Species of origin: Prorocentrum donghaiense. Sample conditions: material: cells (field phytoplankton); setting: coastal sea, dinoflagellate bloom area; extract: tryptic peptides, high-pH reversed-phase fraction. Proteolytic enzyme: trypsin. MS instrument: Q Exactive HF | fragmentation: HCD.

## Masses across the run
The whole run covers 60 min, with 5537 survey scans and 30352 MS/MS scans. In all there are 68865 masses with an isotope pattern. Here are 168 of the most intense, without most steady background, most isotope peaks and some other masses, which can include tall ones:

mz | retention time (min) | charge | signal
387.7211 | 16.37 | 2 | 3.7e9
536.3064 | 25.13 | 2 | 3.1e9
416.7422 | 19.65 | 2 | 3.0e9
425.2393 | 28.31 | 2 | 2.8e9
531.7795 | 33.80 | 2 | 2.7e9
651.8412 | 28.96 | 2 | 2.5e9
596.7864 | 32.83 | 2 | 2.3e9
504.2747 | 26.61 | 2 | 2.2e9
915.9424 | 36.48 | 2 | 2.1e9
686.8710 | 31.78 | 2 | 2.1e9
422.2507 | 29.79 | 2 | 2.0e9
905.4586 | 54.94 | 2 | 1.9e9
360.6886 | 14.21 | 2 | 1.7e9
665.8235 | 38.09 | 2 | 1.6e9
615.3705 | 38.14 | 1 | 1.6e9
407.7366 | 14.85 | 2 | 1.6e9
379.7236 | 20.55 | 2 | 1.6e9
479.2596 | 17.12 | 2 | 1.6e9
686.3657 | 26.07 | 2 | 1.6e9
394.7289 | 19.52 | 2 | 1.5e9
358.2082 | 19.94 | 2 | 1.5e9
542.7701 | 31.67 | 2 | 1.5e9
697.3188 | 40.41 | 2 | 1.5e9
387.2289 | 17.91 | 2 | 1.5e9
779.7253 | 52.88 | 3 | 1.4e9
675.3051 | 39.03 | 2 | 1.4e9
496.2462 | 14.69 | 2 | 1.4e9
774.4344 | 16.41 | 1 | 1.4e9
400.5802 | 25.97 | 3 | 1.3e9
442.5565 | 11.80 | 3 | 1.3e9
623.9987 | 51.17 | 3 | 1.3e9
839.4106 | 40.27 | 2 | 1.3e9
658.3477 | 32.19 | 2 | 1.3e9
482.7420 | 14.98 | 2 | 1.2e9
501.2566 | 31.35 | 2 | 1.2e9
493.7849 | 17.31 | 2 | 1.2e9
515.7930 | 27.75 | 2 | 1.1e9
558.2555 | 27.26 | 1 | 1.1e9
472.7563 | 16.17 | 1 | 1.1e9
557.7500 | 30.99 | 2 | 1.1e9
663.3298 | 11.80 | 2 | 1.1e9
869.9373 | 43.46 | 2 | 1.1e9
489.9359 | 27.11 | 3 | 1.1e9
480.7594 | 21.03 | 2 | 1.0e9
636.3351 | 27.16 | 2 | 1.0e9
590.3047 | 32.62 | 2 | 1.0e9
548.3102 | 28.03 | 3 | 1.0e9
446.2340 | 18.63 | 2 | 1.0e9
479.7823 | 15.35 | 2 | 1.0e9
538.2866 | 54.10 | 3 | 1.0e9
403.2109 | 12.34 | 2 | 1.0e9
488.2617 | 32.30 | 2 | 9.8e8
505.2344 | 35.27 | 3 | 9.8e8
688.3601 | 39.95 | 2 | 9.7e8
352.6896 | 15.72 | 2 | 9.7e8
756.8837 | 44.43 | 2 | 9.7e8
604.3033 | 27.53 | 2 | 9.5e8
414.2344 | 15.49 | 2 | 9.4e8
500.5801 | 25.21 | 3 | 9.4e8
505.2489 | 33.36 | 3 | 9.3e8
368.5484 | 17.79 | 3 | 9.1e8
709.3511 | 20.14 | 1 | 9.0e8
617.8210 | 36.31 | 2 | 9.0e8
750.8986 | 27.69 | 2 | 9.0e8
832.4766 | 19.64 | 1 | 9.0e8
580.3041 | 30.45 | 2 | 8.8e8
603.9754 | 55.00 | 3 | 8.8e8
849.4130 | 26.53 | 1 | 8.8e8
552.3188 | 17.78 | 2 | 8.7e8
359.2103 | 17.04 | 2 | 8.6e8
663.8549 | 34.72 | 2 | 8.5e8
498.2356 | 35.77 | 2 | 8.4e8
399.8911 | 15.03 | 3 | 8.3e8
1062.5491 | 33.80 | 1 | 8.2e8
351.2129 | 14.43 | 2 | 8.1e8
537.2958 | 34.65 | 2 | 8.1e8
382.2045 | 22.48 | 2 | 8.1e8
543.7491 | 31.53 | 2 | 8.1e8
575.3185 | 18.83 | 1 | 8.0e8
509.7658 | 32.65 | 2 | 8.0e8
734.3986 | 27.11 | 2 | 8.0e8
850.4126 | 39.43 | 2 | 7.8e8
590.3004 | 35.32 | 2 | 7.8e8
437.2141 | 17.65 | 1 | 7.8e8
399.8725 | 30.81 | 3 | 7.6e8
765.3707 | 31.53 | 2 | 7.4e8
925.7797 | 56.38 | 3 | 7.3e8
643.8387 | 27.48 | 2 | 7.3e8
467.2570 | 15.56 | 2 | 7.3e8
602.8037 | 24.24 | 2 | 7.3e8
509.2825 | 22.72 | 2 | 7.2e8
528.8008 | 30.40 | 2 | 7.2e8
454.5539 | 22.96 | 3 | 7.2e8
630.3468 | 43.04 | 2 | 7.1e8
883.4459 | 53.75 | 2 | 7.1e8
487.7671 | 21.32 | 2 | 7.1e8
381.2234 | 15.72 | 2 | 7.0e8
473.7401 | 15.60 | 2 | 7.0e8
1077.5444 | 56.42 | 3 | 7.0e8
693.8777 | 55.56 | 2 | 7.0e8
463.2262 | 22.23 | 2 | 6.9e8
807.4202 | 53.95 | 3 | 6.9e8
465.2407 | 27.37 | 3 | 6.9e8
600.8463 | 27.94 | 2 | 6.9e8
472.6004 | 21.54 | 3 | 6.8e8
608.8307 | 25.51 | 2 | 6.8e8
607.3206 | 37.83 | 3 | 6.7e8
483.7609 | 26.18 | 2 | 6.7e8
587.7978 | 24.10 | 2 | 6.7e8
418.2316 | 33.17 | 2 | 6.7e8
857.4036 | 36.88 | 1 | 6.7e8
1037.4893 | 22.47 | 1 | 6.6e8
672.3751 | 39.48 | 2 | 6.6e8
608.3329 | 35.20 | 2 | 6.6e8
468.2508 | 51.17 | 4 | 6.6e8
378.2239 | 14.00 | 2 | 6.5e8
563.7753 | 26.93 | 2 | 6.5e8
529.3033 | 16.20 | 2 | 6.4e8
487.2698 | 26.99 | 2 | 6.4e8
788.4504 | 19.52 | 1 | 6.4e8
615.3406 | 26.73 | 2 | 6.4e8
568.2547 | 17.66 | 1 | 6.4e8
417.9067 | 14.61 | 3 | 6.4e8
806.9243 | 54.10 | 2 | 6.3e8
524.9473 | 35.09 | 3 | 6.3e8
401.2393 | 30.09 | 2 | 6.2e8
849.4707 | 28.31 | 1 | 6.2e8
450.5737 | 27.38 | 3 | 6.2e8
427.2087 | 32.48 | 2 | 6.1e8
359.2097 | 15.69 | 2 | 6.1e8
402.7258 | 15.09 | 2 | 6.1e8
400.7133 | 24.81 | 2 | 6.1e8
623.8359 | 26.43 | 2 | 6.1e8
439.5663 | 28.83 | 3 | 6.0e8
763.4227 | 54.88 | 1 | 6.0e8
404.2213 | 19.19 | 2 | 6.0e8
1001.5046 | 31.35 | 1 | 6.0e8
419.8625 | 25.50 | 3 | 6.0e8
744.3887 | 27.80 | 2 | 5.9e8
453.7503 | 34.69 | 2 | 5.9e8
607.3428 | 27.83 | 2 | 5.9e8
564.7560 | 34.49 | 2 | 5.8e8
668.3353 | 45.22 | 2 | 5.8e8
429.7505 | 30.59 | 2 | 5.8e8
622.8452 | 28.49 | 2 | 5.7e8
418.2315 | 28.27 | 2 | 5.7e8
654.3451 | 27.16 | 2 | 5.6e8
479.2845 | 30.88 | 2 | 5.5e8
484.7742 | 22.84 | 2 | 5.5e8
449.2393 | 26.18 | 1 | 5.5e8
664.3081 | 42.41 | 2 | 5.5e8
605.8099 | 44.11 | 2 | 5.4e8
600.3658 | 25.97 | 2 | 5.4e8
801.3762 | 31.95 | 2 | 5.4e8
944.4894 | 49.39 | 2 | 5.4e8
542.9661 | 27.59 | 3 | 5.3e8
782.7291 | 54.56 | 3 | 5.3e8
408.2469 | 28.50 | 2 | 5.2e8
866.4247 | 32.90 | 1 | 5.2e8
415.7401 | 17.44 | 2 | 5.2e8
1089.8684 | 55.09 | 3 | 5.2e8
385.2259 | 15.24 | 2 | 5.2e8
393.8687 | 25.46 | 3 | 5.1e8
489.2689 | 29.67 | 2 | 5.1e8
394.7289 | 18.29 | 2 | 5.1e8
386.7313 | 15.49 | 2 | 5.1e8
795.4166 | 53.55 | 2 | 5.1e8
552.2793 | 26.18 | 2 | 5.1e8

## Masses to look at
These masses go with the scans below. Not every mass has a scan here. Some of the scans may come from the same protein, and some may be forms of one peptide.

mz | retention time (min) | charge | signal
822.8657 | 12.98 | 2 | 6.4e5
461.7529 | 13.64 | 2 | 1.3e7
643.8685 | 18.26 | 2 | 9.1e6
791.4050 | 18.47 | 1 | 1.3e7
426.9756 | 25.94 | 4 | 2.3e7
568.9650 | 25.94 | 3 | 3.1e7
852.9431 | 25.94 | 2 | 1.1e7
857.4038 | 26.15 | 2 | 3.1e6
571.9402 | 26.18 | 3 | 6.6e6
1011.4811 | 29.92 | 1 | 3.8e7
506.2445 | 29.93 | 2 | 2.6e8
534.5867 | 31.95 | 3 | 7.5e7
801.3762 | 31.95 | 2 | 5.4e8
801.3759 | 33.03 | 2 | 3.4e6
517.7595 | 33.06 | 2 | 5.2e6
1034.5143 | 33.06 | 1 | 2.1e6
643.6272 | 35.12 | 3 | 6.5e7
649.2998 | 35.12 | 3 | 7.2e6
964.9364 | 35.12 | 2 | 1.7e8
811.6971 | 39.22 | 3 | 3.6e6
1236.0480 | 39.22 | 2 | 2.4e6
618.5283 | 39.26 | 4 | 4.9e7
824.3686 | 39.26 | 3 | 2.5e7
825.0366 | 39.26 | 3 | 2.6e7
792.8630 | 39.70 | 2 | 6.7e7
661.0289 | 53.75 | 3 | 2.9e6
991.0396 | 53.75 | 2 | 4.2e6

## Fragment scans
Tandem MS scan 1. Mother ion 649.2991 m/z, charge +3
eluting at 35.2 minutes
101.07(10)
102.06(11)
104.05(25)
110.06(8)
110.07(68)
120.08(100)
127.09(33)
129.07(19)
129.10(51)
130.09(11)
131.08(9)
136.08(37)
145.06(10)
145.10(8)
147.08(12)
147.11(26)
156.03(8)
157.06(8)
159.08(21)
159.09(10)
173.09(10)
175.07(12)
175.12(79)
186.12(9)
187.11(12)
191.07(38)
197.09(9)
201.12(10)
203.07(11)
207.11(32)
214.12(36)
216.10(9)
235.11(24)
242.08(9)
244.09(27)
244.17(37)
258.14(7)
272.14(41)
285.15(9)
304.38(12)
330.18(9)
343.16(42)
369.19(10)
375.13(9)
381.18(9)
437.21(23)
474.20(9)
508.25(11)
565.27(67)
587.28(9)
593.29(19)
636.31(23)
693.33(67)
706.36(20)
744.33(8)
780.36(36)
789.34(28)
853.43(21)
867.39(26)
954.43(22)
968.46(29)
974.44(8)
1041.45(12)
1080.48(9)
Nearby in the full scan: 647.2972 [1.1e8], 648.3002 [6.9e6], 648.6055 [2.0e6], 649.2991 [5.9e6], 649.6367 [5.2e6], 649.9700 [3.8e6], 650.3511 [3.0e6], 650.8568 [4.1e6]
Match: VNEM(+15.99)LSDVSSSSGAGAFDR selected as M+1, probability 90%
Protein: PspA/IM30 family protein (PCOR1329_LOCUS5771, A0ABN9PXF2, Prorocentrum cordatum)
Marked peaks:
m/z 101.07: GA-CO internal
m/z 102.06: Imm-E
m/z 104.05: Imm-M
m/z 120.08: Imm-F
m/z 129.07: GA internal
m/z 145.06: SG internal
m/z 147.08: SS-CO internal
m/z 157.06: SS-H2O internal
m/z 175.07: SS internal
m/z 175.12: y1
m/z 186.12: a2
m/z 187.11: VS internal
m/z 197.09: b2-NH3
m/z 201.12: LS internal
m/z 203.07: SD internal
m/z 214.12: b2
m/z 216.10: SGA internal
m/z 244.09: NE internal
m/z 272.14: y2-H2O
m/z 343.16: b3
m/z 437.21: y3
m/z 508.25: y4
m/z 565.27: y5
m/z 636.31: y6
m/z 693.33: y7
m/z 780.36: y8
m/z 867.39: y9
m/z 954.43: y10
m/z 1041.45: y11

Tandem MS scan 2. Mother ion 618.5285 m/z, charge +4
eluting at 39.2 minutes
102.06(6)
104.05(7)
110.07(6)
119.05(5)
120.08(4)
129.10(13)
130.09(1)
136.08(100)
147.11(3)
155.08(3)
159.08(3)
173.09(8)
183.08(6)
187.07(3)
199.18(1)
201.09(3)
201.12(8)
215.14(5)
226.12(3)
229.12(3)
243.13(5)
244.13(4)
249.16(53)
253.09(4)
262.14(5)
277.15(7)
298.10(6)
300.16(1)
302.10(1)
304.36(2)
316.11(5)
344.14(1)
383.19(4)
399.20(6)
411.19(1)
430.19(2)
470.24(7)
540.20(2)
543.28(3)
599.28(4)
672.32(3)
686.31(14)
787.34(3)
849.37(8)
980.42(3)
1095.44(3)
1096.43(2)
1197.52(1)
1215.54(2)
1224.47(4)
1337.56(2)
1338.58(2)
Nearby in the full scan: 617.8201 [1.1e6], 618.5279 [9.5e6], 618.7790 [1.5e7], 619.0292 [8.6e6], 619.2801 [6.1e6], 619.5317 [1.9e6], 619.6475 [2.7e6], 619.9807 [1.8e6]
Match: YIEADIDADKLEDMYSEAHDK, probability 99%
Protein: Large ribosomal subunit protein uL18 C-terminal eukaryotes domain-containing protein (PCOR1329_LOCUS61581, A0ABN9VVD0, Prorocentrum cordatum)
Marked peaks:
m/z 102.06: Imm-E
m/z 104.05: Imm-M
m/z 110.07: Imm-H
m/z 129.10: y1-H2O
m/z 130.09: y1-NH3
m/z 136.08: Imm-Y
m/z 147.11: y1
m/z 159.08: AD-CO internal
m/z 173.09: EA-CO internal
m/z 183.08: EA-H2O internal
m/z 187.07: AD internal
m/z 201.09: EA internal
m/z 201.12: DI-CO internal
m/z 215.14: IE-CO internal
m/z 229.12: DI internal
m/z 243.13: IE internal
m/z 244.13: y2-H2O
m/z 249.16: a2
m/z 253.09: HD internal
m/z 262.14: y2
m/z 277.15: b2
m/z 298.10: EAD-H2O internal
m/z 300.16: ADI internal
m/z 302.10: DAD internal
m/z 316.11: EAD internal
m/z 344.14: DID internal
m/z 399.20: y3
m/z 430.19: DADK internal
m/z 470.24: y4
m/z 599.28: y5
m/z 686.31: y6
m/z 849.37: y7
m/z 980.42: y8
m/z 1095.44: y9
m/z 1224.47: y10
m/z 1337.56: y11

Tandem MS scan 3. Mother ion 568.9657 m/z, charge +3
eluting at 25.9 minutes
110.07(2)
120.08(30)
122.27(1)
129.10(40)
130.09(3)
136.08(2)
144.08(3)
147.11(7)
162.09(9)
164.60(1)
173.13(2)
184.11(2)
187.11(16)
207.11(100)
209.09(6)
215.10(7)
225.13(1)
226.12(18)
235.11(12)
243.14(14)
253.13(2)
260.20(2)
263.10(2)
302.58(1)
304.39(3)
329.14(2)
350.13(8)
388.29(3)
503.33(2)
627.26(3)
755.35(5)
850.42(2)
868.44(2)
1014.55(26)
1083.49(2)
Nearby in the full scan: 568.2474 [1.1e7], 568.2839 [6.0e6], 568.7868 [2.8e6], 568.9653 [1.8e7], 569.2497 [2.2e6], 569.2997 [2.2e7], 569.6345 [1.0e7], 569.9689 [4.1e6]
Match: SFDVNKPGEEVDKLK, probability 99%
Protein: protein-synthesizing GTPase (PCOR1329_LOCUS4653, A0ABN9PW39, Prorocentrum cordatum)
Marked peaks:
m/z 120.08: Imm-F
m/z 129.10: y1-H2O
m/z 130.09: y1-NH3
m/z 147.11: y1
m/z 187.11: DV-CO internal
m/z 207.11: a2
m/z 215.10: DV internal
m/z 235.11: b2
m/z 243.14: NK internal
m/z 260.20: y2
m/z 263.10: FD internal
m/z 329.14: DVN internal
m/z 350.13: b3
m/z 388.29: y3
m/z 627.26: PGEEVD internal
m/z 1014.55: y9

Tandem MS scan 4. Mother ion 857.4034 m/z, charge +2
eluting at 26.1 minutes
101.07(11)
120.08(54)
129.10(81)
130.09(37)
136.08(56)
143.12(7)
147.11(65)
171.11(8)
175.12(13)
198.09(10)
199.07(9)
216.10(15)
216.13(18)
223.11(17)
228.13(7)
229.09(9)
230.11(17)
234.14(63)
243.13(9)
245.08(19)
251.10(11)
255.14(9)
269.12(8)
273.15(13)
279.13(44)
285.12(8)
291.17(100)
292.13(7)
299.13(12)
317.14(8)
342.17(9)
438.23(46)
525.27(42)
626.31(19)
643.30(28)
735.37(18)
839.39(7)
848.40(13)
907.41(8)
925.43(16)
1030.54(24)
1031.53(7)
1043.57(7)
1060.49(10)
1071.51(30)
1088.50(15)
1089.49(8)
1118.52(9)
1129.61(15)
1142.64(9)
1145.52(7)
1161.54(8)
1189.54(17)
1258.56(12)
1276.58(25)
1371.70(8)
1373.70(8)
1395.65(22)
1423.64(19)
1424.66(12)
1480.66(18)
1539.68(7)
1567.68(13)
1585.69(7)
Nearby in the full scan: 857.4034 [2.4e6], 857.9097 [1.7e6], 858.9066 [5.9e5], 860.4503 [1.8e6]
Match: EDLERPANYTSFGSK, probability 99%
Protein: protein-synthesizing GTPase (PCOR1329_LOCUS4653, A0ABN9PW39, Prorocentrum cordatum)
Marked peaks:
m/z 120.08: Imm-F
m/z 129.10: y1-H2O
m/z 130.09: y1-NH3
m/z 136.08: Imm-Y
m/z 147.11: y1
m/z 216.13: y2-H2O
m/z 234.14: y2
m/z 243.13: LE internal
m/z 245.08: b2
m/z 273.15: y3-H2O
m/z 291.17: y3
m/z 292.13: SFG internal
m/z 438.23: y4
m/z 525.27: y5
m/z 626.31: y6
m/z 643.30: b5
m/z 735.37: y13++
m/z 848.40: precursor-H2O++
m/z 925.43: b8
m/z 1071.51: y10
m/z 1088.50: b9
m/z 1161.54: a10
m/z 1189.54: b10
m/z 1258.56: b11-H2O
m/z 1276.58: b11
m/z 1395.65: a12
m/z 1423.64: b12
m/z 1480.66: b13

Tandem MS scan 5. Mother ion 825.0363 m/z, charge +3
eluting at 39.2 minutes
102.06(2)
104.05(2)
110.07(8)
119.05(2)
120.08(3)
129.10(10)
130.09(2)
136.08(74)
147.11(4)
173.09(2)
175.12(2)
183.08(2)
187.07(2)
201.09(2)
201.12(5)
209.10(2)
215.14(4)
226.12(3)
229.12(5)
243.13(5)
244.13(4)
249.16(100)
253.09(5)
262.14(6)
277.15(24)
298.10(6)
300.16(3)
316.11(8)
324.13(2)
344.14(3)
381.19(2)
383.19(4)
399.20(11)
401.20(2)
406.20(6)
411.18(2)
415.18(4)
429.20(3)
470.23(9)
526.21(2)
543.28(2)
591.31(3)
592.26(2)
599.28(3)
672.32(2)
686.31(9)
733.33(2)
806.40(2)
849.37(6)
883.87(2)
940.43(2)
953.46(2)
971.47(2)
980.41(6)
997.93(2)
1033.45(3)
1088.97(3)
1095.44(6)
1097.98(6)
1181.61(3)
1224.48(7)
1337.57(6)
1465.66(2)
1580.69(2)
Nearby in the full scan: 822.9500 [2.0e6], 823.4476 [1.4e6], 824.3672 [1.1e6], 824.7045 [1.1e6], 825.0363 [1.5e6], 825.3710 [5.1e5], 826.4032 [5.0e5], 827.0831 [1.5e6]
Match: YIEADIDADKLEDMYSEAHDK selected as M+2, probability 99%
Protein: Large ribosomal subunit protein uL18 C-terminal eukaryotes domain-containing protein (PCOR1329_LOCUS61581, A0ABN9VVD0, Prorocentrum cordatum)
Marked peaks:
m/z 102.06: Imm-E
m/z 104.05: Imm-M
m/z 110.07: Imm-H
m/z 129.10: y1-H2O
m/z 130.09: y1-NH3
m/z 136.08: Imm-Y
m/z 147.11: y1
m/z 173.09: EA-CO internal
m/z 183.08: EA-H2O internal
m/z 187.07: AD internal
m/z 201.09: EA internal
m/z 201.12: DI-CO internal
m/z 209.10: AH internal
m/z 215.14: IE-CO internal
m/z 229.12: DI internal
m/z 243.13: IE internal
m/z 244.13: y2-H2O
m/z 249.16: a2
m/z 253.09: HD internal
m/z 262.14: y2
m/z 277.15: b2
m/z 298.10: EAD-H2O internal
m/z 300.16: ADI internal
m/z 316.11: EAD internal
m/z 324.13: AHD internal
m/z 344.14: DID internal
m/z 381.19: y3-H2O
m/z 399.20: y3
m/z 406.20: b3
m/z 415.18: ADID internal
m/z 429.20: IEAD internal
m/z 470.23: y4
m/z 592.26: b5
m/z 599.28: y5
m/z 686.31: y6
m/z 733.33: y12++
m/z 849.37: y7
m/z 883.87: y15++
m/z 940.43: y16++
m/z 980.41: y8
m/z 997.93: y17++
m/z 1033.45: y18++
m/z 1088.97: y19-H2O++
m/z 1095.44: y9
m/z 1097.98: y19++
m/z 1224.48: y10
m/z 1337.57: y11
m/z 1465.66: y12
m/z 1580.69: y13

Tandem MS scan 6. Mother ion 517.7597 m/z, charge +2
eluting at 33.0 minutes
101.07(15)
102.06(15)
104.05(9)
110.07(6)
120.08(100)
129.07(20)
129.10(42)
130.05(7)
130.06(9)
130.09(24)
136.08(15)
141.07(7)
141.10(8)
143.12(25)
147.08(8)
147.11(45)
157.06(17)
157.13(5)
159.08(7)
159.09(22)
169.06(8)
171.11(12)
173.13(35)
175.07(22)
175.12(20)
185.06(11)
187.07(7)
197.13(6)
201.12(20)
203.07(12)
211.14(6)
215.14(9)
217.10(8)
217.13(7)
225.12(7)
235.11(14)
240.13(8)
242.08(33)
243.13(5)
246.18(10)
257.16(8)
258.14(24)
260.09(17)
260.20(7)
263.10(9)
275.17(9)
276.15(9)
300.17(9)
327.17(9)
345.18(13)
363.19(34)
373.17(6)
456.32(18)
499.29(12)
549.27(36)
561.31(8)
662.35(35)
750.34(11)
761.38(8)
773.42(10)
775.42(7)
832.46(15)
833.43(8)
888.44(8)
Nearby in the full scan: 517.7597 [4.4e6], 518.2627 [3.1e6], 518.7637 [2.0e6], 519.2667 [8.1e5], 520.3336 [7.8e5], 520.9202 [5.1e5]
Match: N(+0.98)SGIIWSEK, probability 98%
Protein: Cytochrome c domain-containing protein (PCOR1329_LOCUS53131, A0ABN9UZB4, Prorocentrum cordatum)
Marked peaks:
m/z 102.06: Imm-E
m/z 129.10: y1-H2O
m/z 130.09: y1-NH3
m/z 147.11: y1
m/z 159.09: Imm-W
m/z 175.07: a2
m/z 185.06: b2-H2O
m/z 203.07: b2
m/z 242.08: b3-H2O
m/z 258.14: y2-H2O
m/z 260.09: b3
m/z 276.15: y2
m/z 345.18: y3-H2O
m/z 363.19: y3
m/z 373.17: b4
m/z 549.27: y4
m/z 662.35: y5
m/z 832.46: y7

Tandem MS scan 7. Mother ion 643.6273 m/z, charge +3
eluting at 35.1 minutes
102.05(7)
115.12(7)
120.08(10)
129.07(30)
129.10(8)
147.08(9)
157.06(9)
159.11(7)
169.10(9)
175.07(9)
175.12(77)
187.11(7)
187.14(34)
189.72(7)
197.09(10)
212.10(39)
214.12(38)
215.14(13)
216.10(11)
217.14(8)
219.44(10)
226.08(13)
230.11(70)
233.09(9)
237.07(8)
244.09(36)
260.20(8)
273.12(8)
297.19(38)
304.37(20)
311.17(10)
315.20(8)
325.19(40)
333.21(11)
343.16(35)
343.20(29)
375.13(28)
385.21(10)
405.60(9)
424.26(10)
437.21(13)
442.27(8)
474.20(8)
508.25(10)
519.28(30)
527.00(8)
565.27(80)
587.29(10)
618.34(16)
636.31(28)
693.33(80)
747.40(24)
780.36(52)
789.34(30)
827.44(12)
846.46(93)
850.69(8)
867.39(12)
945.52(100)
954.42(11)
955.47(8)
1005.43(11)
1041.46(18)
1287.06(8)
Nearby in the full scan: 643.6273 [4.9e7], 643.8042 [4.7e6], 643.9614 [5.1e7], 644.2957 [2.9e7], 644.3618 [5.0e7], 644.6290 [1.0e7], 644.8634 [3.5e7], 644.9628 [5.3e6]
Match: VNEMLSDVSSSSGAGAFDR, probability 99%
Protein: PspA/IM30 family protein (PCOR1329_LOCUS5771, A0ABN9PXF2, Prorocentrum cordatum)
Marked peaks:
m/z 102.05: Imm-E
m/z 120.08: Imm-F
m/z 175.12: y1
m/z 197.09: b2-NH3
m/z 214.12: b2
m/z 216.10: SGA internal
m/z 273.12: y2-NH3
m/z 343.16: b3
m/z 375.13: NEM internal
m/z 437.21: y3
m/z 474.20: b4
m/z 508.25: y4
m/z 565.27: y5
m/z 587.29: b5
m/z 636.31: y6
m/z 693.33: y7
m/z 780.36: y8
m/z 789.34: b7
m/z 867.39: y9
m/z 954.42: y10
m/z 1041.46: y11

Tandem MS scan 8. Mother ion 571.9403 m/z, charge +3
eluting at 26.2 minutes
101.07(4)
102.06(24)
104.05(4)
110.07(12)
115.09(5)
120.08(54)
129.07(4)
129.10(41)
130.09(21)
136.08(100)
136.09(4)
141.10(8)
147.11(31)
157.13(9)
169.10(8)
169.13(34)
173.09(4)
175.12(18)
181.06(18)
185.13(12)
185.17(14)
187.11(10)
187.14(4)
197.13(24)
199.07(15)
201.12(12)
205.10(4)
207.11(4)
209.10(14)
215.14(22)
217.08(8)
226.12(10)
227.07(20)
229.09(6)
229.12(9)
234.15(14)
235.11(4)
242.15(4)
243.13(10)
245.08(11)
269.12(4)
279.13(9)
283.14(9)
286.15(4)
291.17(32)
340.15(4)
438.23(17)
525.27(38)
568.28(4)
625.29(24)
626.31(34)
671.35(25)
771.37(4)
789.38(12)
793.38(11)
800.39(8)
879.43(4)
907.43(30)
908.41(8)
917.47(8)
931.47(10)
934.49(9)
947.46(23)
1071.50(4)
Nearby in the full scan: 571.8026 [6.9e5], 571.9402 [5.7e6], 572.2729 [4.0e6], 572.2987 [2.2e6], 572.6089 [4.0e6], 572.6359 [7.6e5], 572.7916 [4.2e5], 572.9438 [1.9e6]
Same neutral mass as scan 4, in a different charge state and at about the same time. The peaks in common include scan 4's b2, y1, y2, y3, y4, y5, y6 and y10.
Match: EDLERPANYTSFGSK, probability 99%
Protein: protein-synthesizing GTPase (PCOR1329_LOCUS4653, A0ABN9PW39, Prorocentrum cordatum)
Marked peaks:
m/z 102.06: a1
m/z 120.08: Imm-F
m/z 129.10: y1-H2O
m/z 130.09: y1-NH3
m/z 136.08: Imm-Y
m/z 141.10: PA-CO internal
m/z 147.11: y1
m/z 169.10: PA internal
m/z 201.12: DL-CO internal
m/z 205.10: FG internal
m/z 207.11: SF-CO internal
m/z 215.14: LE-CO internal
m/z 217.08: a2
m/z 227.07: b2-H2O
m/z 229.12: DL internal
m/z 234.15: y2
m/z 235.11: SF internal
m/z 243.13: LE internal
m/z 245.08: b2
m/z 283.14: PAN internal
m/z 286.15: ER internal
m/z 291.17: y3
m/z 340.15: b3-H2O
m/z 438.23: y4
m/z 525.27: y5
m/z 625.29: b5-H2O
m/z 626.31: y6
m/z 771.37: y7-H2O
m/z 789.38: y7
m/z 793.38: b7-H2O
m/z 907.43: b8-H2O
m/z 908.41: b8-NH3
m/z 1071.50: y10

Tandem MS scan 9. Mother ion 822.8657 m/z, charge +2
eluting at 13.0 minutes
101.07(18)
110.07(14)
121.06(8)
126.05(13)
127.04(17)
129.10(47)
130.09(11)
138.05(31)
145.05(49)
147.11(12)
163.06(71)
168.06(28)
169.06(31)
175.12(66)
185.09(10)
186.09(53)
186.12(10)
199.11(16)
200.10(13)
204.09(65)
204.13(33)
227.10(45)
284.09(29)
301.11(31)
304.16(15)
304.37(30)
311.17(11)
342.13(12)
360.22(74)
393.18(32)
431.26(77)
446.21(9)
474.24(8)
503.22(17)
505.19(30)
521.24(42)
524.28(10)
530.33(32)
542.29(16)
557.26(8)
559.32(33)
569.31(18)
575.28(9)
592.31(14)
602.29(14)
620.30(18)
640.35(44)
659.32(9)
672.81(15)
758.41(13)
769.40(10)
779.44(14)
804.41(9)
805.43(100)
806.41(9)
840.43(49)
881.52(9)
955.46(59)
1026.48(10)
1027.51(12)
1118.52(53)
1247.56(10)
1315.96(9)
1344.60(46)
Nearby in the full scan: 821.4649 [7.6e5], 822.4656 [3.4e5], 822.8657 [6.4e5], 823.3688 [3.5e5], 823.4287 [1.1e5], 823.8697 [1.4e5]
Match: not identified

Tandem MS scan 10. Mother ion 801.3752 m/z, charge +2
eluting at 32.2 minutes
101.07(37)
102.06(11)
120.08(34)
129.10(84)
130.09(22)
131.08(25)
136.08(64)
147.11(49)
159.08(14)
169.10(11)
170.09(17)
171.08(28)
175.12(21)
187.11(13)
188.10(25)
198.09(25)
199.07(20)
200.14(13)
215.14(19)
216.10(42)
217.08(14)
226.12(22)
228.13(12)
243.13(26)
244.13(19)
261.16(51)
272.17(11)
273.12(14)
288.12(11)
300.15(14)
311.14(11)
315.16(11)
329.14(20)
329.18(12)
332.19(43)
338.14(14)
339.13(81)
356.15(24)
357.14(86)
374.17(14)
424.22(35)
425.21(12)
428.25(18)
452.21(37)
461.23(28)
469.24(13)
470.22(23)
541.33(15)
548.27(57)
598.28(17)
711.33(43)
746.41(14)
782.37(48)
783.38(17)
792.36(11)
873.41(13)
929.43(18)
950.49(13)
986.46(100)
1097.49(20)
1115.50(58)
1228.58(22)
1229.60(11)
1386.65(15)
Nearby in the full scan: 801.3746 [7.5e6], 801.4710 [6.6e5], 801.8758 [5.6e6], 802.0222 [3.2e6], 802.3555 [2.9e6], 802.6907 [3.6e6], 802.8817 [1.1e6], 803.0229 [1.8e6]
Match: QSGTLEGFAYSEANK, probability 99%
Protein: Cytochrome c domain-containing protein (PCOR1329_LOCUS53131, A0ABN9UZB4, Prorocentrum cordatum)
Marked peaks:
m/z 101.07: a1
m/z 102.06: Imm-E
m/z 120.08: Imm-F
m/z 129.10: y1-H2O
m/z 130.09: y1-NH3
m/z 131.08: GT-CO internal
m/z 136.08: Imm-Y
m/z 147.11: y1
m/z 159.08: GT internal
m/z 188.10: a2
m/z 198.09: b2-H2O
m/z 199.07: b2-NH3
m/z 215.14: TL internal
m/z 216.10: b2
m/z 217.08: SE internal
m/z 243.13: LE internal
m/z 244.13: y2-NH3
m/z 261.16: y2
m/z 273.12: b3
m/z 288.12: SEA internal
m/z 300.15: LEG internal
m/z 315.16: y3-NH3
m/z 332.19: y3
m/z 356.15: b4-H2O
m/z 357.14: b4-NH3
m/z 374.17: b4
m/z 461.23: y4
m/z 469.24: b5-H2O
m/z 470.22: b5-NH3
m/z 548.27: y5
m/z 598.28: b6-H2O
m/z 711.33: y6
m/z 782.37: y7
m/z 792.36: precursor-H2O++
m/z 873.41: b9-H2O
m/z 929.43: y8
m/z 986.46: y9
m/z 1097.49: y10-H2O
m/z 1115.50: y10
m/z 1228.58: y11
m/z 1386.65: y13

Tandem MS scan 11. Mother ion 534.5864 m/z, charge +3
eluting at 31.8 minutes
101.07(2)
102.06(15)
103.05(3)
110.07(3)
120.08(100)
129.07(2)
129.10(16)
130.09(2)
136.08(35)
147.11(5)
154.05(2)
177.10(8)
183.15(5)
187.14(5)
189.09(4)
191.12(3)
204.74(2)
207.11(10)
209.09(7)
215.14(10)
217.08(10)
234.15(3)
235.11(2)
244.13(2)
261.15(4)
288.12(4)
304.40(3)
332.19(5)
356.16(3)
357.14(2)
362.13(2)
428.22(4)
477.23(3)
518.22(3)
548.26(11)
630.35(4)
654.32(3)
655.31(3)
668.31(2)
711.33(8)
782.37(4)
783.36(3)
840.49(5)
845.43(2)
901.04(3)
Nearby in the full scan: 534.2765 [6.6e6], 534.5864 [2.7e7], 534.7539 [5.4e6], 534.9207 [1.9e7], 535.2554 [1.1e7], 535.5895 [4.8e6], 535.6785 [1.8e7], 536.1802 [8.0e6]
The same neutral mass as scan 10, in a different charge state and at about the same time. Recurring here: scan 10's y1, y2, y3, y5, y6 and y7.
Match: QSGTLEGFAYSEANK, probability 90%
Protein: Cytochrome c domain-containing protein (PCOR1329_LOCUS53131, A0ABN9UZB4, Prorocentrum cordatum)
Marked peaks:
m/z 101.07: a1
m/z 102.06: Imm-E
m/z 120.08: Imm-F
m/z 129.10: y1-H2O
m/z 130.09: y1-NH3
m/z 136.08: Imm-Y
m/z 147.11: y1
m/z 187.14: TL-CO internal
m/z 189.09: SE-CO internal
m/z 207.11: AY-CO internal
m/z 215.14: TL internal
m/z 217.08: SE internal
m/z 235.11: AY internal
m/z 244.13: y2-NH3
m/z 261.15: y2
m/z 288.12: SEA internal
m/z 332.19: y3
m/z 356.16: b4-H2O
m/z 357.14: b4-NH3
m/z 548.26: y5
m/z 655.31: b7-H2O
m/z 711.33: y6
m/z 782.37: y7

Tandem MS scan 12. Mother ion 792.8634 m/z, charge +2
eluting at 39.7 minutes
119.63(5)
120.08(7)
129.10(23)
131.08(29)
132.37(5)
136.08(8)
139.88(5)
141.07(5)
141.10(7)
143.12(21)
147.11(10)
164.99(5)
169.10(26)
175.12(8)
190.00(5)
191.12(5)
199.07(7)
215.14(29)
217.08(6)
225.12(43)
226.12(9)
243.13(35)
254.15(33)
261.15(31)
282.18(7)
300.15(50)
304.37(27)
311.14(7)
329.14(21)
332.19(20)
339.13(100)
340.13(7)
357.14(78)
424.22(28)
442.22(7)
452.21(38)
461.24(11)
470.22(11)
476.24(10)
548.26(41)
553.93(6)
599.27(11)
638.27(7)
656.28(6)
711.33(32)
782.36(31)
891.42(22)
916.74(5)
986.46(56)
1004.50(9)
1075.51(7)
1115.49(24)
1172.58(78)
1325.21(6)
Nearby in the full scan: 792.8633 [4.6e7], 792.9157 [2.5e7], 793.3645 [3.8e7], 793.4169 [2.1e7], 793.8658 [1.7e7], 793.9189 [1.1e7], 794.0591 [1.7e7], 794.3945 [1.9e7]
Compared with scan 10, the neutral mass is about 17.02 Da lighter. Shared peaks include that scan's y2, y3, y4, y5, y6, y7, y9 and y10. Shifted by that mass: scan 10's b2 to 199.07, b4 to 357.14.
Match: (-17.03)-QSGTLEGFAYSEANK, probability 99%
Protein: Cytochrome c domain-containing protein (PCOR1329_LOCUS53131, A0ABN9UZB4, Prorocentrum cordatum)
Marked peaks:
m/z 120.08: Imm-F
m/z 129.10: y1-H2O
m/z 136.08: Imm-Y
m/z 147.11: y1
m/z 199.07: b2
m/z 215.14: TL internal
m/z 217.08: SE internal
m/z 225.12: LE-H2O internal
m/z 243.13: LE internal
m/z 261.15: y2
m/z 300.15: LEG internal
m/z 329.14: a4
m/z 332.19: y3
m/z 339.13: b4-H2O
m/z 357.14: b4
m/z 452.21: b5-H2O
m/z 461.24: y4
m/z 470.22: b5
m/z 548.26: y5
m/z 599.27: b6
m/z 638.27: b7-H2O
m/z 656.28: b7
m/z 711.33: y6
m/z 782.36: y7
m/z 986.46: y9
m/z 1115.49: y10

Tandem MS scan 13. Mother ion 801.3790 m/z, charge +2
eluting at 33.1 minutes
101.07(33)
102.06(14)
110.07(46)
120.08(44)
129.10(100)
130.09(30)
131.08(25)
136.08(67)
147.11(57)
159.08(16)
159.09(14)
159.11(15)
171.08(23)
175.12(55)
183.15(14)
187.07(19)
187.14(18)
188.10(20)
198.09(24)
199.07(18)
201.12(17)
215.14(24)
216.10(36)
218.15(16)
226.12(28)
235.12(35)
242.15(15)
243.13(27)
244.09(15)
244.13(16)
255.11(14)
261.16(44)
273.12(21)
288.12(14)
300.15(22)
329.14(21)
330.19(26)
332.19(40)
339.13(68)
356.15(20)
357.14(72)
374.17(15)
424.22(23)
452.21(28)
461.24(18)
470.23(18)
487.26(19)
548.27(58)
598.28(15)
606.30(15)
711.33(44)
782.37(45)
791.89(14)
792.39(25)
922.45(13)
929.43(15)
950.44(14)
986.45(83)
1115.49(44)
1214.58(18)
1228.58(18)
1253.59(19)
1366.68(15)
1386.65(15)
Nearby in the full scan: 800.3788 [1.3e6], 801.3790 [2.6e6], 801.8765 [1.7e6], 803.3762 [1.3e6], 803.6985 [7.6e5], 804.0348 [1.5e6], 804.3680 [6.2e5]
The same neutral mass as scan 11, in a different charge state. Recurring here: scan 11's y1, y2, y3, y5, y6 and y7.
Match: QSGTLEGFAYSEANK, probability 99%
Protein: Cytochrome c domain-containing protein (PCOR1329_LOCUS53131, A0ABN9UZB4, Prorocentrum cordatum)
Marked peaks:
m/z 101.07: a1
m/z 102.06: Imm-E
m/z 120.08: Imm-F
m/z 129.10: y1-H2O
m/z 130.09: y1-NH3
m/z 131.08: GT-CO internal
m/z 136.08: Imm-Y
m/z 147.11: y1
m/z 159.08: GT internal
m/z 187.07: EG internal
m/z 187.14: TL-CO internal
m/z 188.10: a2
m/z 198.09: b2-H2O
m/z 199.07: b2-NH3
m/z 215.14: TL internal
m/z 216.10: b2
m/z 243.13: LE internal
m/z 244.13: y2-NH3
m/z 255.11: b3-H2O
m/z 261.16: y2
m/z 273.12: b3
m/z 288.12: SEA internal
m/z 300.15: LEG internal
m/z 332.19: y3
m/z 356.15: b4-H2O
m/z 357.14: b4-NH3
m/z 374.17: b4
m/z 461.24: y4
m/z 470.23: b5-NH3
m/z 548.27: y5
m/z 598.28: b6-H2O
m/z 711.33: y6
m/z 782.37: y7
m/z 929.43: y8
m/z 986.45: y9
m/z 1115.49: y10
m/z 1228.58: y11
m/z 1386.65: y13

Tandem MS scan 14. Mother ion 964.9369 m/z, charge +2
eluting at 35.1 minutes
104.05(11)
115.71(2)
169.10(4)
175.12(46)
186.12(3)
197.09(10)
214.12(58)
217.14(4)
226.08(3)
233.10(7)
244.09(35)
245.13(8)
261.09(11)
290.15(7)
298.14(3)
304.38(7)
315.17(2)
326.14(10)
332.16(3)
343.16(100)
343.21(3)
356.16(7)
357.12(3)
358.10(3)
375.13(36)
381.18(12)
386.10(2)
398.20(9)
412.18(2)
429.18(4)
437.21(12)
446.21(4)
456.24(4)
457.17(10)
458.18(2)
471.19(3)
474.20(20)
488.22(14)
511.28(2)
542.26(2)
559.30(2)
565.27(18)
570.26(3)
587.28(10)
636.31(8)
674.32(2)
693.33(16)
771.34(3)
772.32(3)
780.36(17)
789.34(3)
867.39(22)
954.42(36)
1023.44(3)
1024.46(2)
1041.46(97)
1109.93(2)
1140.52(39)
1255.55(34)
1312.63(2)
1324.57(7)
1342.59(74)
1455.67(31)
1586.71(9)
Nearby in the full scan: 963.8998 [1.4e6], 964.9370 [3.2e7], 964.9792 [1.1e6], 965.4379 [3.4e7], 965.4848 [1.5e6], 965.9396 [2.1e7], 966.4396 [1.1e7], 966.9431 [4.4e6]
The same neutral mass as scan 7, in a different charge state and at about the same time. Recurring here: that scan's y3, y5, y6, y7, y8, y9, y10 and y11.
Match: VNEMLSDVSSSSGAGAFDR, probability 99%
Protein: PspA/IM30 family protein (PCOR1329_LOCUS5771, A0ABN9PXF2, Prorocentrum cordatum)
Marked peaks:
m/z 104.05: Imm-M
m/z 175.12: y1
m/z 186.12: a2
m/z 197.09: b2-NH3
m/z 214.12: b2
m/z 217.14: ML-CO internal
m/z 226.08: NE-H2O internal
m/z 233.10: EM-CO internal
m/z 244.09: NE internal
m/z 245.13: ML internal
m/z 261.09: EM internal
m/z 290.15: y2
m/z 315.17: a3
m/z 326.14: b3-NH3
m/z 343.16: b3
m/z 357.12: NEM-H2O internal
m/z 375.13: NEM internal
m/z 437.21: y3
m/z 446.21: a4
m/z 457.17: b4-NH3
m/z 474.20: b4
m/z 488.22: NEML internal
m/z 565.27: y5
m/z 570.26: b5-NH3
m/z 587.28: b5
m/z 636.31: y6
m/z 674.32: b6
m/z 693.33: y7
m/z 771.34: b7-H2O
m/z 772.32: b7-NH3
m/z 780.36: y8
m/z 789.34: b7
m/z 867.39: y9
m/z 954.42: y10
m/z 1023.44: y11-H2O
m/z 1041.46: y11
m/z 1140.52: y12
m/z 1255.55: y13
m/z 1324.57: y14-H2O
m/z 1342.59: y14
m/z 1455.67: y15
m/z 1586.71: y16

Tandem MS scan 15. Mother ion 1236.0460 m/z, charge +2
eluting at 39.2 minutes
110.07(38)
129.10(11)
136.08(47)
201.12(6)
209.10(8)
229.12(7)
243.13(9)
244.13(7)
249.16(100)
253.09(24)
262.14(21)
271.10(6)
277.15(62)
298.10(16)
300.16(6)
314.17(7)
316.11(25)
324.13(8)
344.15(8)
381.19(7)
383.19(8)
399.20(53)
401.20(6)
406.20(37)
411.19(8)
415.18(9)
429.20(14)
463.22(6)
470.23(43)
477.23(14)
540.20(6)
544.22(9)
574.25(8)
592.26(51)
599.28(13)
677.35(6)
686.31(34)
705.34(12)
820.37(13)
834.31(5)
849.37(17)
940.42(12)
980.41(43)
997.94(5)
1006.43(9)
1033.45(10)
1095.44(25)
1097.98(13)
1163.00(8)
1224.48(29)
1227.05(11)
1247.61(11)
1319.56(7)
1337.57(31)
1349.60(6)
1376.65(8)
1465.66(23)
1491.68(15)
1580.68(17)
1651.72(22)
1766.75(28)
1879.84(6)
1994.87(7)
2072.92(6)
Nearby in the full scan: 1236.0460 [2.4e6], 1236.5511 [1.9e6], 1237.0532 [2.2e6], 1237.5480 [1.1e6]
Same neutral mass as scan 2, in a different charge state and at about the same time. Shared peaks include scan 2's y4, y5, y6, y7, y8, y9, y10 and y11.
Match: YIEADIDADKLEDMYSEAHDK, probability 99%
Protein: Large ribosomal subunit protein uL18 C-terminal eukaryotes domain-containing protein (PCOR1329_LOCUS61581, A0ABN9VVD0, Prorocentrum cordatum)
Marked peaks:
m/z 110.07: Imm-H
m/z 129.10: y1-H2O
m/z 136.08: Imm-Y
m/z 201.12: DI-CO internal
m/z 209.10: AH internal
m/z 229.12: DI internal
m/z 243.13: IE internal
m/z 244.13: y2-H2O
m/z 249.16: a2
m/z 253.09: HD internal
m/z 262.14: y2
m/z 277.15: b2
m/z 298.10: EAD-H2O internal
m/z 300.16: ADI internal
m/z 314.17: IEA internal
m/z 316.11: EAD internal
m/z 324.13: AHD internal
m/z 344.15: DID internal
m/z 381.19: y3-H2O
m/z 399.20: y3
m/z 406.20: b3
m/z 415.18: ADID internal
m/z 429.20: IEAD internal
m/z 470.23: y4
m/z 477.23: b4
m/z 574.25: b5-H2O
m/z 592.26: b5
m/z 599.28: y5
m/z 677.35: a6
m/z 686.31: y6
m/z 705.34: b6
m/z 820.37: b7
m/z 849.37: y7
m/z 940.42: y16++
m/z 980.41: y8
m/z 997.94: y17++
m/z 1006.43: b9
m/z 1033.45: y18++
m/z 1095.44: y9
m/z 1097.98: y19++
m/z 1163.00: b20++
m/z 1224.48: y10
m/z 1227.05: precursor-H2O++
m/z 1247.61: b11
m/z 1319.56: y11-H2O
m/z 1337.57: y11
m/z 1376.65: b12
m/z 1465.66: y12
m/z 1491.68: b13
m/z 1580.68: y13
m/z 1651.72: y14
m/z 1766.75: y15
m/z 1879.84: y16
m/z 1994.87: y17

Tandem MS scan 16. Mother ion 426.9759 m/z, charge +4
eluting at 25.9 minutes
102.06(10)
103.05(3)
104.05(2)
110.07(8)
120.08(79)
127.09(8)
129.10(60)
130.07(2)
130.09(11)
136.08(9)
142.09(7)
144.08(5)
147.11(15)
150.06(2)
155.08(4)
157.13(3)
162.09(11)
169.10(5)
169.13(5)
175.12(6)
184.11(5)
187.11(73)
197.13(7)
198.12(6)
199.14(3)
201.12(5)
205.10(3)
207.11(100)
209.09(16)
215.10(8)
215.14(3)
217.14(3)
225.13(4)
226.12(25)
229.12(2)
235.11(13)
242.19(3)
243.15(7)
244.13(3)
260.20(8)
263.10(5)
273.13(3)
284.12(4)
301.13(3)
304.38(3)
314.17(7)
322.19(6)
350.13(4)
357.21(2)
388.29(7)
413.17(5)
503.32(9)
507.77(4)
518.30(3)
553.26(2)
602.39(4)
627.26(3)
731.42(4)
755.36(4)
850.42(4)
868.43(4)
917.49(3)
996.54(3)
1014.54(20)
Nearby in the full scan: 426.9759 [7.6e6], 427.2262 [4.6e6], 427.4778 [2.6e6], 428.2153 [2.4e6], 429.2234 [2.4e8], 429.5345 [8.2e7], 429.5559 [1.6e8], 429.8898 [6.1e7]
Same neutral mass as scan 3, in a different charge state and at about the same time. The peaks in common include that scan's b2, b3, y1, y2, y3 and y9.
Match: SFDVNKPGEEVDKLK, probability 99%
Protein: protein-synthesizing GTPase (PCOR1329_LOCUS4653, A0ABN9PW39, Prorocentrum cordatum)
Marked peaks:
m/z 102.06: Imm-E
m/z 120.08: Imm-F
m/z 127.09: PG-CO internal
m/z 129.10: y1-H2O
m/z 130.09: y1-NH3
m/z 147.11: y1
m/z 155.08: PG internal
m/z 187.11: DV-CO internal
m/z 201.12: EV-CO internal
m/z 207.11: a2
m/z 215.10: DV internal
m/z 229.12: EV internal
m/z 235.11: b2
m/z 242.19: y2-H2O
m/z 243.15: NK internal
m/z 244.13: DK internal
m/z 260.20: y2
m/z 263.10: FD internal
m/z 284.12: PGE internal
m/z 350.13: b3
m/z 357.21: y6-H2O++
m/z 388.29: y3
m/z 413.17: PGEE internal
m/z 503.32: y4
m/z 507.77: y9++
m/z 602.39: y5
m/z 627.26: PGEEVD internal
m/z 731.42: y6
m/z 917.49: y8
m/z 996.54: y9-H2O
m/z 1014.54: y9

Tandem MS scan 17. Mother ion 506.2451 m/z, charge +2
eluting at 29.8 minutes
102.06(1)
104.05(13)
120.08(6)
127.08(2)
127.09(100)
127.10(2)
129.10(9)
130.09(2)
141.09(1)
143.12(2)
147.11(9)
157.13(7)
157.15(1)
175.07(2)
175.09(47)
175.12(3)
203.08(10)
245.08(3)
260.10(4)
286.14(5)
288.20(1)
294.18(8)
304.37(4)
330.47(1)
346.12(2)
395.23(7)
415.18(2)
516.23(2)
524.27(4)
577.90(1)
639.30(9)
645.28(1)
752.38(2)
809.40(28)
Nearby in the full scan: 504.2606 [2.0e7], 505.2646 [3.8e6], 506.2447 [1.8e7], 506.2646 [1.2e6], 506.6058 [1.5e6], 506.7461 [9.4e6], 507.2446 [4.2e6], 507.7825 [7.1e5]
Match: AMGLDETFK, probability 99%
Protein: Large ribosomal subunit protein uL18 C-terminal eukaryotes domain-containing protein (PCOR1329_LOCUS61581, A0ABN9VVD0, Prorocentrum cordatum)
Marked peaks:
m/z 102.06: Imm-E
m/z 104.05: Imm-M
m/z 120.08: Imm-F
m/z 129.10: y1-H2O
m/z 130.09: y1-NH3
m/z 147.11: y1
m/z 175.09: a2
m/z 203.08: b2
m/z 245.08: DE internal
m/z 260.10: b3
m/z 286.14: GLD internal
m/z 294.18: y2
m/z 346.12: DET internal
m/z 395.23: y3
m/z 415.18: GLDE internal
m/z 524.27: y4
m/z 639.30: y5
m/z 752.38: y6
m/z 809.40: y7

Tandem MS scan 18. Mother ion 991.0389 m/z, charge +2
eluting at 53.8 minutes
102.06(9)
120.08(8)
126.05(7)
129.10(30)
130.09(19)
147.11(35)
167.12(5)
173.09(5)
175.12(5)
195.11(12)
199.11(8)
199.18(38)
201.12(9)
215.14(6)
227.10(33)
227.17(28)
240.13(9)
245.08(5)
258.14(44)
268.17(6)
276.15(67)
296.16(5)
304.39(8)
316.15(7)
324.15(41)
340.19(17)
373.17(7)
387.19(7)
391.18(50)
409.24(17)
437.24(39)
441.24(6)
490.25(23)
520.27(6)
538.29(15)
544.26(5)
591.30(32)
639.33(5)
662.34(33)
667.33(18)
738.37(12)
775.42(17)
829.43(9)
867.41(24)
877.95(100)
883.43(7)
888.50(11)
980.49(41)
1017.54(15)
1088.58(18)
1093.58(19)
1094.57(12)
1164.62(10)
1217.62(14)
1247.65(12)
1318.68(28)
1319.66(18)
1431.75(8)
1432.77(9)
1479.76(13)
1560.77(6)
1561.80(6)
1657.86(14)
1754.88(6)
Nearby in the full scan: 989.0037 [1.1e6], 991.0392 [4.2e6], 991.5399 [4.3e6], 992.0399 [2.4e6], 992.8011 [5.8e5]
Match: LLPPEITEAELLATVDEK, probability 99%
Protein: UPF3 domain-containing protein (PCOR1329_LOCUS68236, A0ABN9WNR5, Prorocentrum cordatum)
Marked peaks:
m/z 102.06: Imm-E
m/z 129.10: y1-H2O
m/z 130.09: y1-NH3
m/z 147.11: y1
m/z 167.12: PP-CO internal
m/z 173.09: AT internal
m/z 195.11: PP internal
m/z 199.11: PE-CO internal
m/z 199.18: a2
m/z 201.12: TV internal
m/z 215.14: IT internal
m/z 227.10: PE internal
m/z 227.17: b2
m/z 245.08: DE internal
m/z 258.14: y2-H2O
m/z 276.15: y2
m/z 316.15: TVD internal
m/z 324.15: PPE internal
m/z 340.19: PEI internal
m/z 373.17: y3-H2O
m/z 387.19: ATVD internal
m/z 391.18: y3
m/z 437.24: LPPE internal
m/z 490.25: y4
m/z 538.29: PPEIT internal
m/z 591.30: y5
m/z 662.34: y6
m/z 667.33: PPEITE internal
m/z 775.42: y7
m/z 829.43: y15++
m/z 877.95: y16++
m/z 888.50: y8
m/z 1017.54: y9
m/z 1088.58: y10
m/z 1093.58: b10
m/z 1217.62: y11
m/z 1318.68: y12
m/z 1431.75: y13
m/z 1432.77: y13 13C
m/z 1657.86: y15

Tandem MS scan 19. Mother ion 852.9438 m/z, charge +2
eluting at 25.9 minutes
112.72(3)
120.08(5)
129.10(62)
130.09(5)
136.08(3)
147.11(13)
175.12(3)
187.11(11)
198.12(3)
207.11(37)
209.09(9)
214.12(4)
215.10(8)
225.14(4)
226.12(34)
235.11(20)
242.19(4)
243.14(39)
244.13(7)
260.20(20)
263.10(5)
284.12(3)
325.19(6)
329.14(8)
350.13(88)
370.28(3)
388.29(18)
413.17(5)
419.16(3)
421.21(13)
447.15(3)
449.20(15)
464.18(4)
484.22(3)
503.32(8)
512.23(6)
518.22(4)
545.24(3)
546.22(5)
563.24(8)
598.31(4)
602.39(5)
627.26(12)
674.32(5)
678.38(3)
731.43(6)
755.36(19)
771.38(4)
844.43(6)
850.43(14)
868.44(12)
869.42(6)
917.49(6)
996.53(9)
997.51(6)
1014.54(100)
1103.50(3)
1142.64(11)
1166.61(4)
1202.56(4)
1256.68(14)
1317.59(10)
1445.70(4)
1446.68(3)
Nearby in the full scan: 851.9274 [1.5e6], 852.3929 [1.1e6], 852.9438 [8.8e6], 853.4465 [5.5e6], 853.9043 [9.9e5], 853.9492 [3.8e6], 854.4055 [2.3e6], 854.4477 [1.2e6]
The same neutral mass as scan 16, at another charge and at about the same time. Recurring here: scan 16's y1, y2, y3, y4, y5, y6, y8 and y9.
Match: SFDVNKPGEEVDKLK, probability 99%
Protein: protein-synthesizing GTPase (PCOR1329_LOCUS4653, A0ABN9PW39, Prorocentrum cordatum)
Marked peaks:
m/z 120.08: Imm-F
m/z 129.10: y1-H2O
m/z 130.09: y1-NH3
m/z 147.11: y1
m/z 187.11: DV-CO internal
m/z 207.11: a2
m/z 214.12: VN internal
m/z 215.10: DV internal
m/z 235.11: b2
m/z 242.19: y2-H2O
m/z 243.14: NK internal
m/z 244.13: DK internal
m/z 260.20: y2
m/z 263.10: FD internal
m/z 284.12: PGE internal
m/z 329.14: DVN internal
m/z 350.13: b3
m/z 370.28: y3-H2O
m/z 388.29: y3
m/z 413.17: PGEE internal
m/z 421.21: a4
m/z 449.20: b4
m/z 503.32: y4
m/z 512.23: PGEEV internal
m/z 545.24: b5-H2O
m/z 546.22: b5-NH3
m/z 563.24: b5
m/z 602.39: y5
m/z 627.26: PGEEVD internal
m/z 674.32: b6-NH3
m/z 678.38: y12++
m/z 731.43: y6
m/z 844.43: precursor-NH3++
m/z 917.49: y8
m/z 996.53: y9-H2O
m/z 997.51: y9-NH3
m/z 1014.54: y9
m/z 1103.50: b10
m/z 1142.64: y10
m/z 1202.56: b11
m/z 1256.68: y11
m/z 1317.59: b12
m/z 1445.70: b13

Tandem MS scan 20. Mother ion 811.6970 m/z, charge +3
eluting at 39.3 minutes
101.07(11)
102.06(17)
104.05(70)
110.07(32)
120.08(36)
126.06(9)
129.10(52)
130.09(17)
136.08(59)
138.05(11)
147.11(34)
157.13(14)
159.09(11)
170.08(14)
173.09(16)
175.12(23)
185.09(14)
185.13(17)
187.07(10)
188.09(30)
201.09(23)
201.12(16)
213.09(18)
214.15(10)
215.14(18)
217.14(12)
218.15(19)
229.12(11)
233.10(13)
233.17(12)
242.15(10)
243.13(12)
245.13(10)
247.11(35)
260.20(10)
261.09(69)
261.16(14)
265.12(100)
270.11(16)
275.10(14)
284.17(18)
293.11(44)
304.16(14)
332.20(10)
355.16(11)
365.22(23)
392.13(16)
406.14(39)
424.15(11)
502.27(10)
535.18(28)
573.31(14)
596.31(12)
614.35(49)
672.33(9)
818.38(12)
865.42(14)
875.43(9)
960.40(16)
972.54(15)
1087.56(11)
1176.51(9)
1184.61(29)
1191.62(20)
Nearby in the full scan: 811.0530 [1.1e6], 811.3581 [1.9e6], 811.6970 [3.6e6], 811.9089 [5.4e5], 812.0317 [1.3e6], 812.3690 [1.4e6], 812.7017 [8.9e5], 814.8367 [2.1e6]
Match: EYMEMLAEEDPTKYEAHFAK selected as M+1, probability 99%
Protein: Large ribosomal subunit protein uL18 C-terminal eukaryotes domain-containing protein (PCOR1329_LOCUS61581, A0ABN9VVD0, Prorocentrum cordatum)
Marked peaks:
m/z 102.06: a1
m/z 104.05: Imm-M
m/z 110.07: Imm-H
m/z 120.08: Imm-F
m/z 129.10: y1-H2O
m/z 130.09: y1-NH3
m/z 136.08: Imm-Y
m/z 147.11: y1
m/z 157.13: LA-CO internal
m/z 173.09: AE-CO internal
m/z 185.09: DP-CO internal
m/z 185.13: LA internal
m/z 201.09: AE internal
m/z 201.12: y2-NH3
m/z 213.09: DP internal
m/z 217.14: ML-CO internal
m/z 218.15: y2
m/z 233.10: ME-CO internal
m/z 245.13: ML internal
m/z 261.09: ME internal
m/z 265.12: a2
m/z 275.10: b2-H2O
m/z 293.11: b2
m/z 365.22: y3
m/z 392.13: MEM internal
m/z 406.14: b3-H2O
m/z 424.15: b3
m/z 502.27: y4
m/z 535.18: b4-H2O
m/z 573.31: y5
m/z 596.31: y10++
m/z 818.38: y14++
m/z 865.42: y7
m/z 1191.62: y10

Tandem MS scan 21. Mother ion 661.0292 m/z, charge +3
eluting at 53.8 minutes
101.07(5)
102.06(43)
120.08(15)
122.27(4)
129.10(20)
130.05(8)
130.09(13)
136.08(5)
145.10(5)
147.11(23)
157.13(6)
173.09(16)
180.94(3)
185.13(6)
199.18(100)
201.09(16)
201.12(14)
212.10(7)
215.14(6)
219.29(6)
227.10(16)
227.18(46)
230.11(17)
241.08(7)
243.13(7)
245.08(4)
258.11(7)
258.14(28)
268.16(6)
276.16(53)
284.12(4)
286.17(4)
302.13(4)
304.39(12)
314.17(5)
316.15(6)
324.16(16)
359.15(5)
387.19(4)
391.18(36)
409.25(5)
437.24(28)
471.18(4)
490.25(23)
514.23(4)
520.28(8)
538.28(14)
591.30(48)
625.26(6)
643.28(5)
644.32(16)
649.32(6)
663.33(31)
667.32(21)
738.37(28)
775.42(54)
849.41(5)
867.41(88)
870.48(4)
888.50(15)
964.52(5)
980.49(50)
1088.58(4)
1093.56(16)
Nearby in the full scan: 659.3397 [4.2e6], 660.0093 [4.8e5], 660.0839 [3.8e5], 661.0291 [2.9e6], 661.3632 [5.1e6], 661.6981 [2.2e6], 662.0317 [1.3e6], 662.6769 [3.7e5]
The same neutral mass as scan 18, in a different charge state and at about the same time. Shared peaks include that scan's y1, y2, y3, y4, y5, y7, y8 and y10.
Match: LLPPEITEAELLATVDEK, probability 99%
Protein: UPF3 domain-containing protein (PCOR1329_LOCUS68236, A0ABN9WNR5, Prorocentrum cordatum)
Marked peaks:
m/z 102.06: Imm-E
m/z 129.10: y1-H2O
m/z 130.09: y1-NH3
m/z 145.10: AT-CO internal
m/z 147.11: y1
m/z 157.13: LA-CO internal
m/z 173.09: AT internal
m/z 185.13: LA internal
m/z 199.18: a2
m/z 201.09: EA internal
m/z 201.12: TV internal
m/z 215.14: IT internal
m/z 227.10: PE internal
m/z 227.18: b2
m/z 243.13: EI internal
m/z 245.08: DE internal
m/z 258.14: y2-H2O
m/z 268.16: LAT-H2O internal
m/z 276.16: y2
m/z 284.12: TEA-H2O internal
m/z 286.17: LAT internal
m/z 302.13: TEA internal
m/z 314.17: AEL internal
m/z 316.15: TVD internal
m/z 324.16: PPE internal
m/z 387.19: ATVD internal
m/z 391.18: y3
m/z 437.24: LPPE internal
m/z 490.25: y4
m/z 538.28: PPEIT internal
m/z 591.30: y5
m/z 644.32: y6-H2O
m/z 667.32: PPEITE internal
m/z 775.42: y7
m/z 888.50: y8
m/z 1088.58: y10

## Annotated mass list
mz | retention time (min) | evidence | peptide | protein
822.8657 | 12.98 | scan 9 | unknown | -
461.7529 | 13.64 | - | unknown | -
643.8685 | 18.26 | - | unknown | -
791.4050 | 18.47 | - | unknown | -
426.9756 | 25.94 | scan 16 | SFDVNKPGEEVDKLK | protein-synthesizing GTPase (A0ABN9PW39)
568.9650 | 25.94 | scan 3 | SFDVNKPGEEVDKLK | protein-synthesizing GTPase (A0ABN9PW39)
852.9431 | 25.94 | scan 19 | SFDVNKPGEEVDKLK | protein-synthesizing GTPase (A0ABN9PW39)
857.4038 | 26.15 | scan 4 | EDLERPANYTSFGSK | protein-synthesizing GTPase (A0ABN9PW39)
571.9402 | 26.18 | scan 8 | EDLERPANYTSFGSK | protein-synthesizing GTPase (A0ABN9PW39)
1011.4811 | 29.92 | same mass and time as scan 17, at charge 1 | AMGLDETFK | Large ribosomal subunit protein uL18 C-terminal eukaryotes domain-containing protein (A0ABN9VVD0)
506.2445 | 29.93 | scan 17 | AMGLDETFK | Large ribosomal subunit protein uL18 C-terminal eukaryotes domain-containing protein (A0ABN9VVD0)
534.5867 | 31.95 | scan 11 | QSGTLEGFAYSEANK | Cytochrome c domain-containing protein (A0ABN9UZB4)
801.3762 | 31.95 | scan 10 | QSGTLEGFAYSEANK | Cytochrome c domain-containing protein (A0ABN9UZB4)
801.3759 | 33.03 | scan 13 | QSGTLEGFAYSEANK | Cytochrome c domain-containing protein (A0ABN9UZB4)
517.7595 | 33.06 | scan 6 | N(+0.98)SGIIWSEK | Cytochrome c domain-containing protein (A0ABN9UZB4)
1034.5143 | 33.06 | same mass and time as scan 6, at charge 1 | N(+0.98)SGIIWSEK | Cytochrome c domain-containing protein (A0ABN9UZB4)
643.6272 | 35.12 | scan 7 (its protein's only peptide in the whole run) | VNEMLSDVSSSSGAGAFDR | PspA/IM30 family protein (A0ABN9PXF2) (rests on one peptide)
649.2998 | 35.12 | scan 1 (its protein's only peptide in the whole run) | VNEM(+15.99)LSDVSSSSGAGAFDR selected as M+1 | PspA/IM30 family protein (A0ABN9PXF2) (rests on one peptide)
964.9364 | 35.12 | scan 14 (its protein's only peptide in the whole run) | VNEMLSDVSSSSGAGAFDR | PspA/IM30 family protein (A0ABN9PXF2) (rests on one peptide)
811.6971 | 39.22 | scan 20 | EYMEMLAEEDPTKYEAHFAK selected as M+1 | Large ribosomal subunit protein uL18 C-terminal eukaryotes domain-containing protein (A0ABN9VVD0)
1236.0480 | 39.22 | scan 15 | YIEADIDADKLEDMYSEAHDK | Large ribosomal subunit protein uL18 C-terminal eukaryotes domain-containing protein (A0ABN9VVD0)
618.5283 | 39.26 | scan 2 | YIEADIDADKLEDMYSEAHDK | Large ribosomal subunit protein uL18 C-terminal eukaryotes domain-containing protein (A0ABN9VVD0)
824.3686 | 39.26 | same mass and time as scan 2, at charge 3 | YIEADIDADKLEDMYSEAHDK | Large ribosomal subunit protein uL18 C-terminal eukaryotes domain-containing protein (A0ABN9VVD0)
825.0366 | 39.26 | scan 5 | YIEADIDADKLEDMYSEAHDK selected as M+2 | Large ribosomal subunit protein uL18 C-terminal eukaryotes domain-containing protein (A0ABN9VVD0)
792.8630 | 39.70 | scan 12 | (-17.03)-QSGTLEGFAYSEANK | Cytochrome c domain-containing protein (A0ABN9UZB4)
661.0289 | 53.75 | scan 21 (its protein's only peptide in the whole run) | LLPPEITEAELLATVDEK | UPF3 domain-containing protein (A0ABN9WNR5) (rests on one peptide)
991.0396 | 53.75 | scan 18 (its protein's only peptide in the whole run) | LLPPEITEAELLATVDEK | UPF3 domain-containing protein (A0ABN9WNR5) (rests on one peptide)

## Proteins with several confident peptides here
- Scans 2, 5, 15, 17 and 20: 3 peptides of Large ribosomal subunit protein uL18 C-terminal eukaryotes domain-containing protein (PCOR1329_LOCUS61581, A0ABN9VVD0, Prorocentrum cordatum). These scans cover residues 112-120 and 211-251 of its 314 residues.
- Scans 3, 4, 8, 16 and 19: 2 peptides of protein-synthesizing GTPase (PCOR1329_LOCUS4653, A0ABN9PW39, Prorocentrum cordatum). These scans cover residues 96-110 and 260-274 of its 491 residues.
- Scans 6, 10, 11, 12 and 13: 2 peptides of Cytochrome c domain-containing protein (PCOR1329_LOCUS53131, A0ABN9UZB4, Prorocentrum cordatum). These scans cover residues 80-103 of its 162 residues.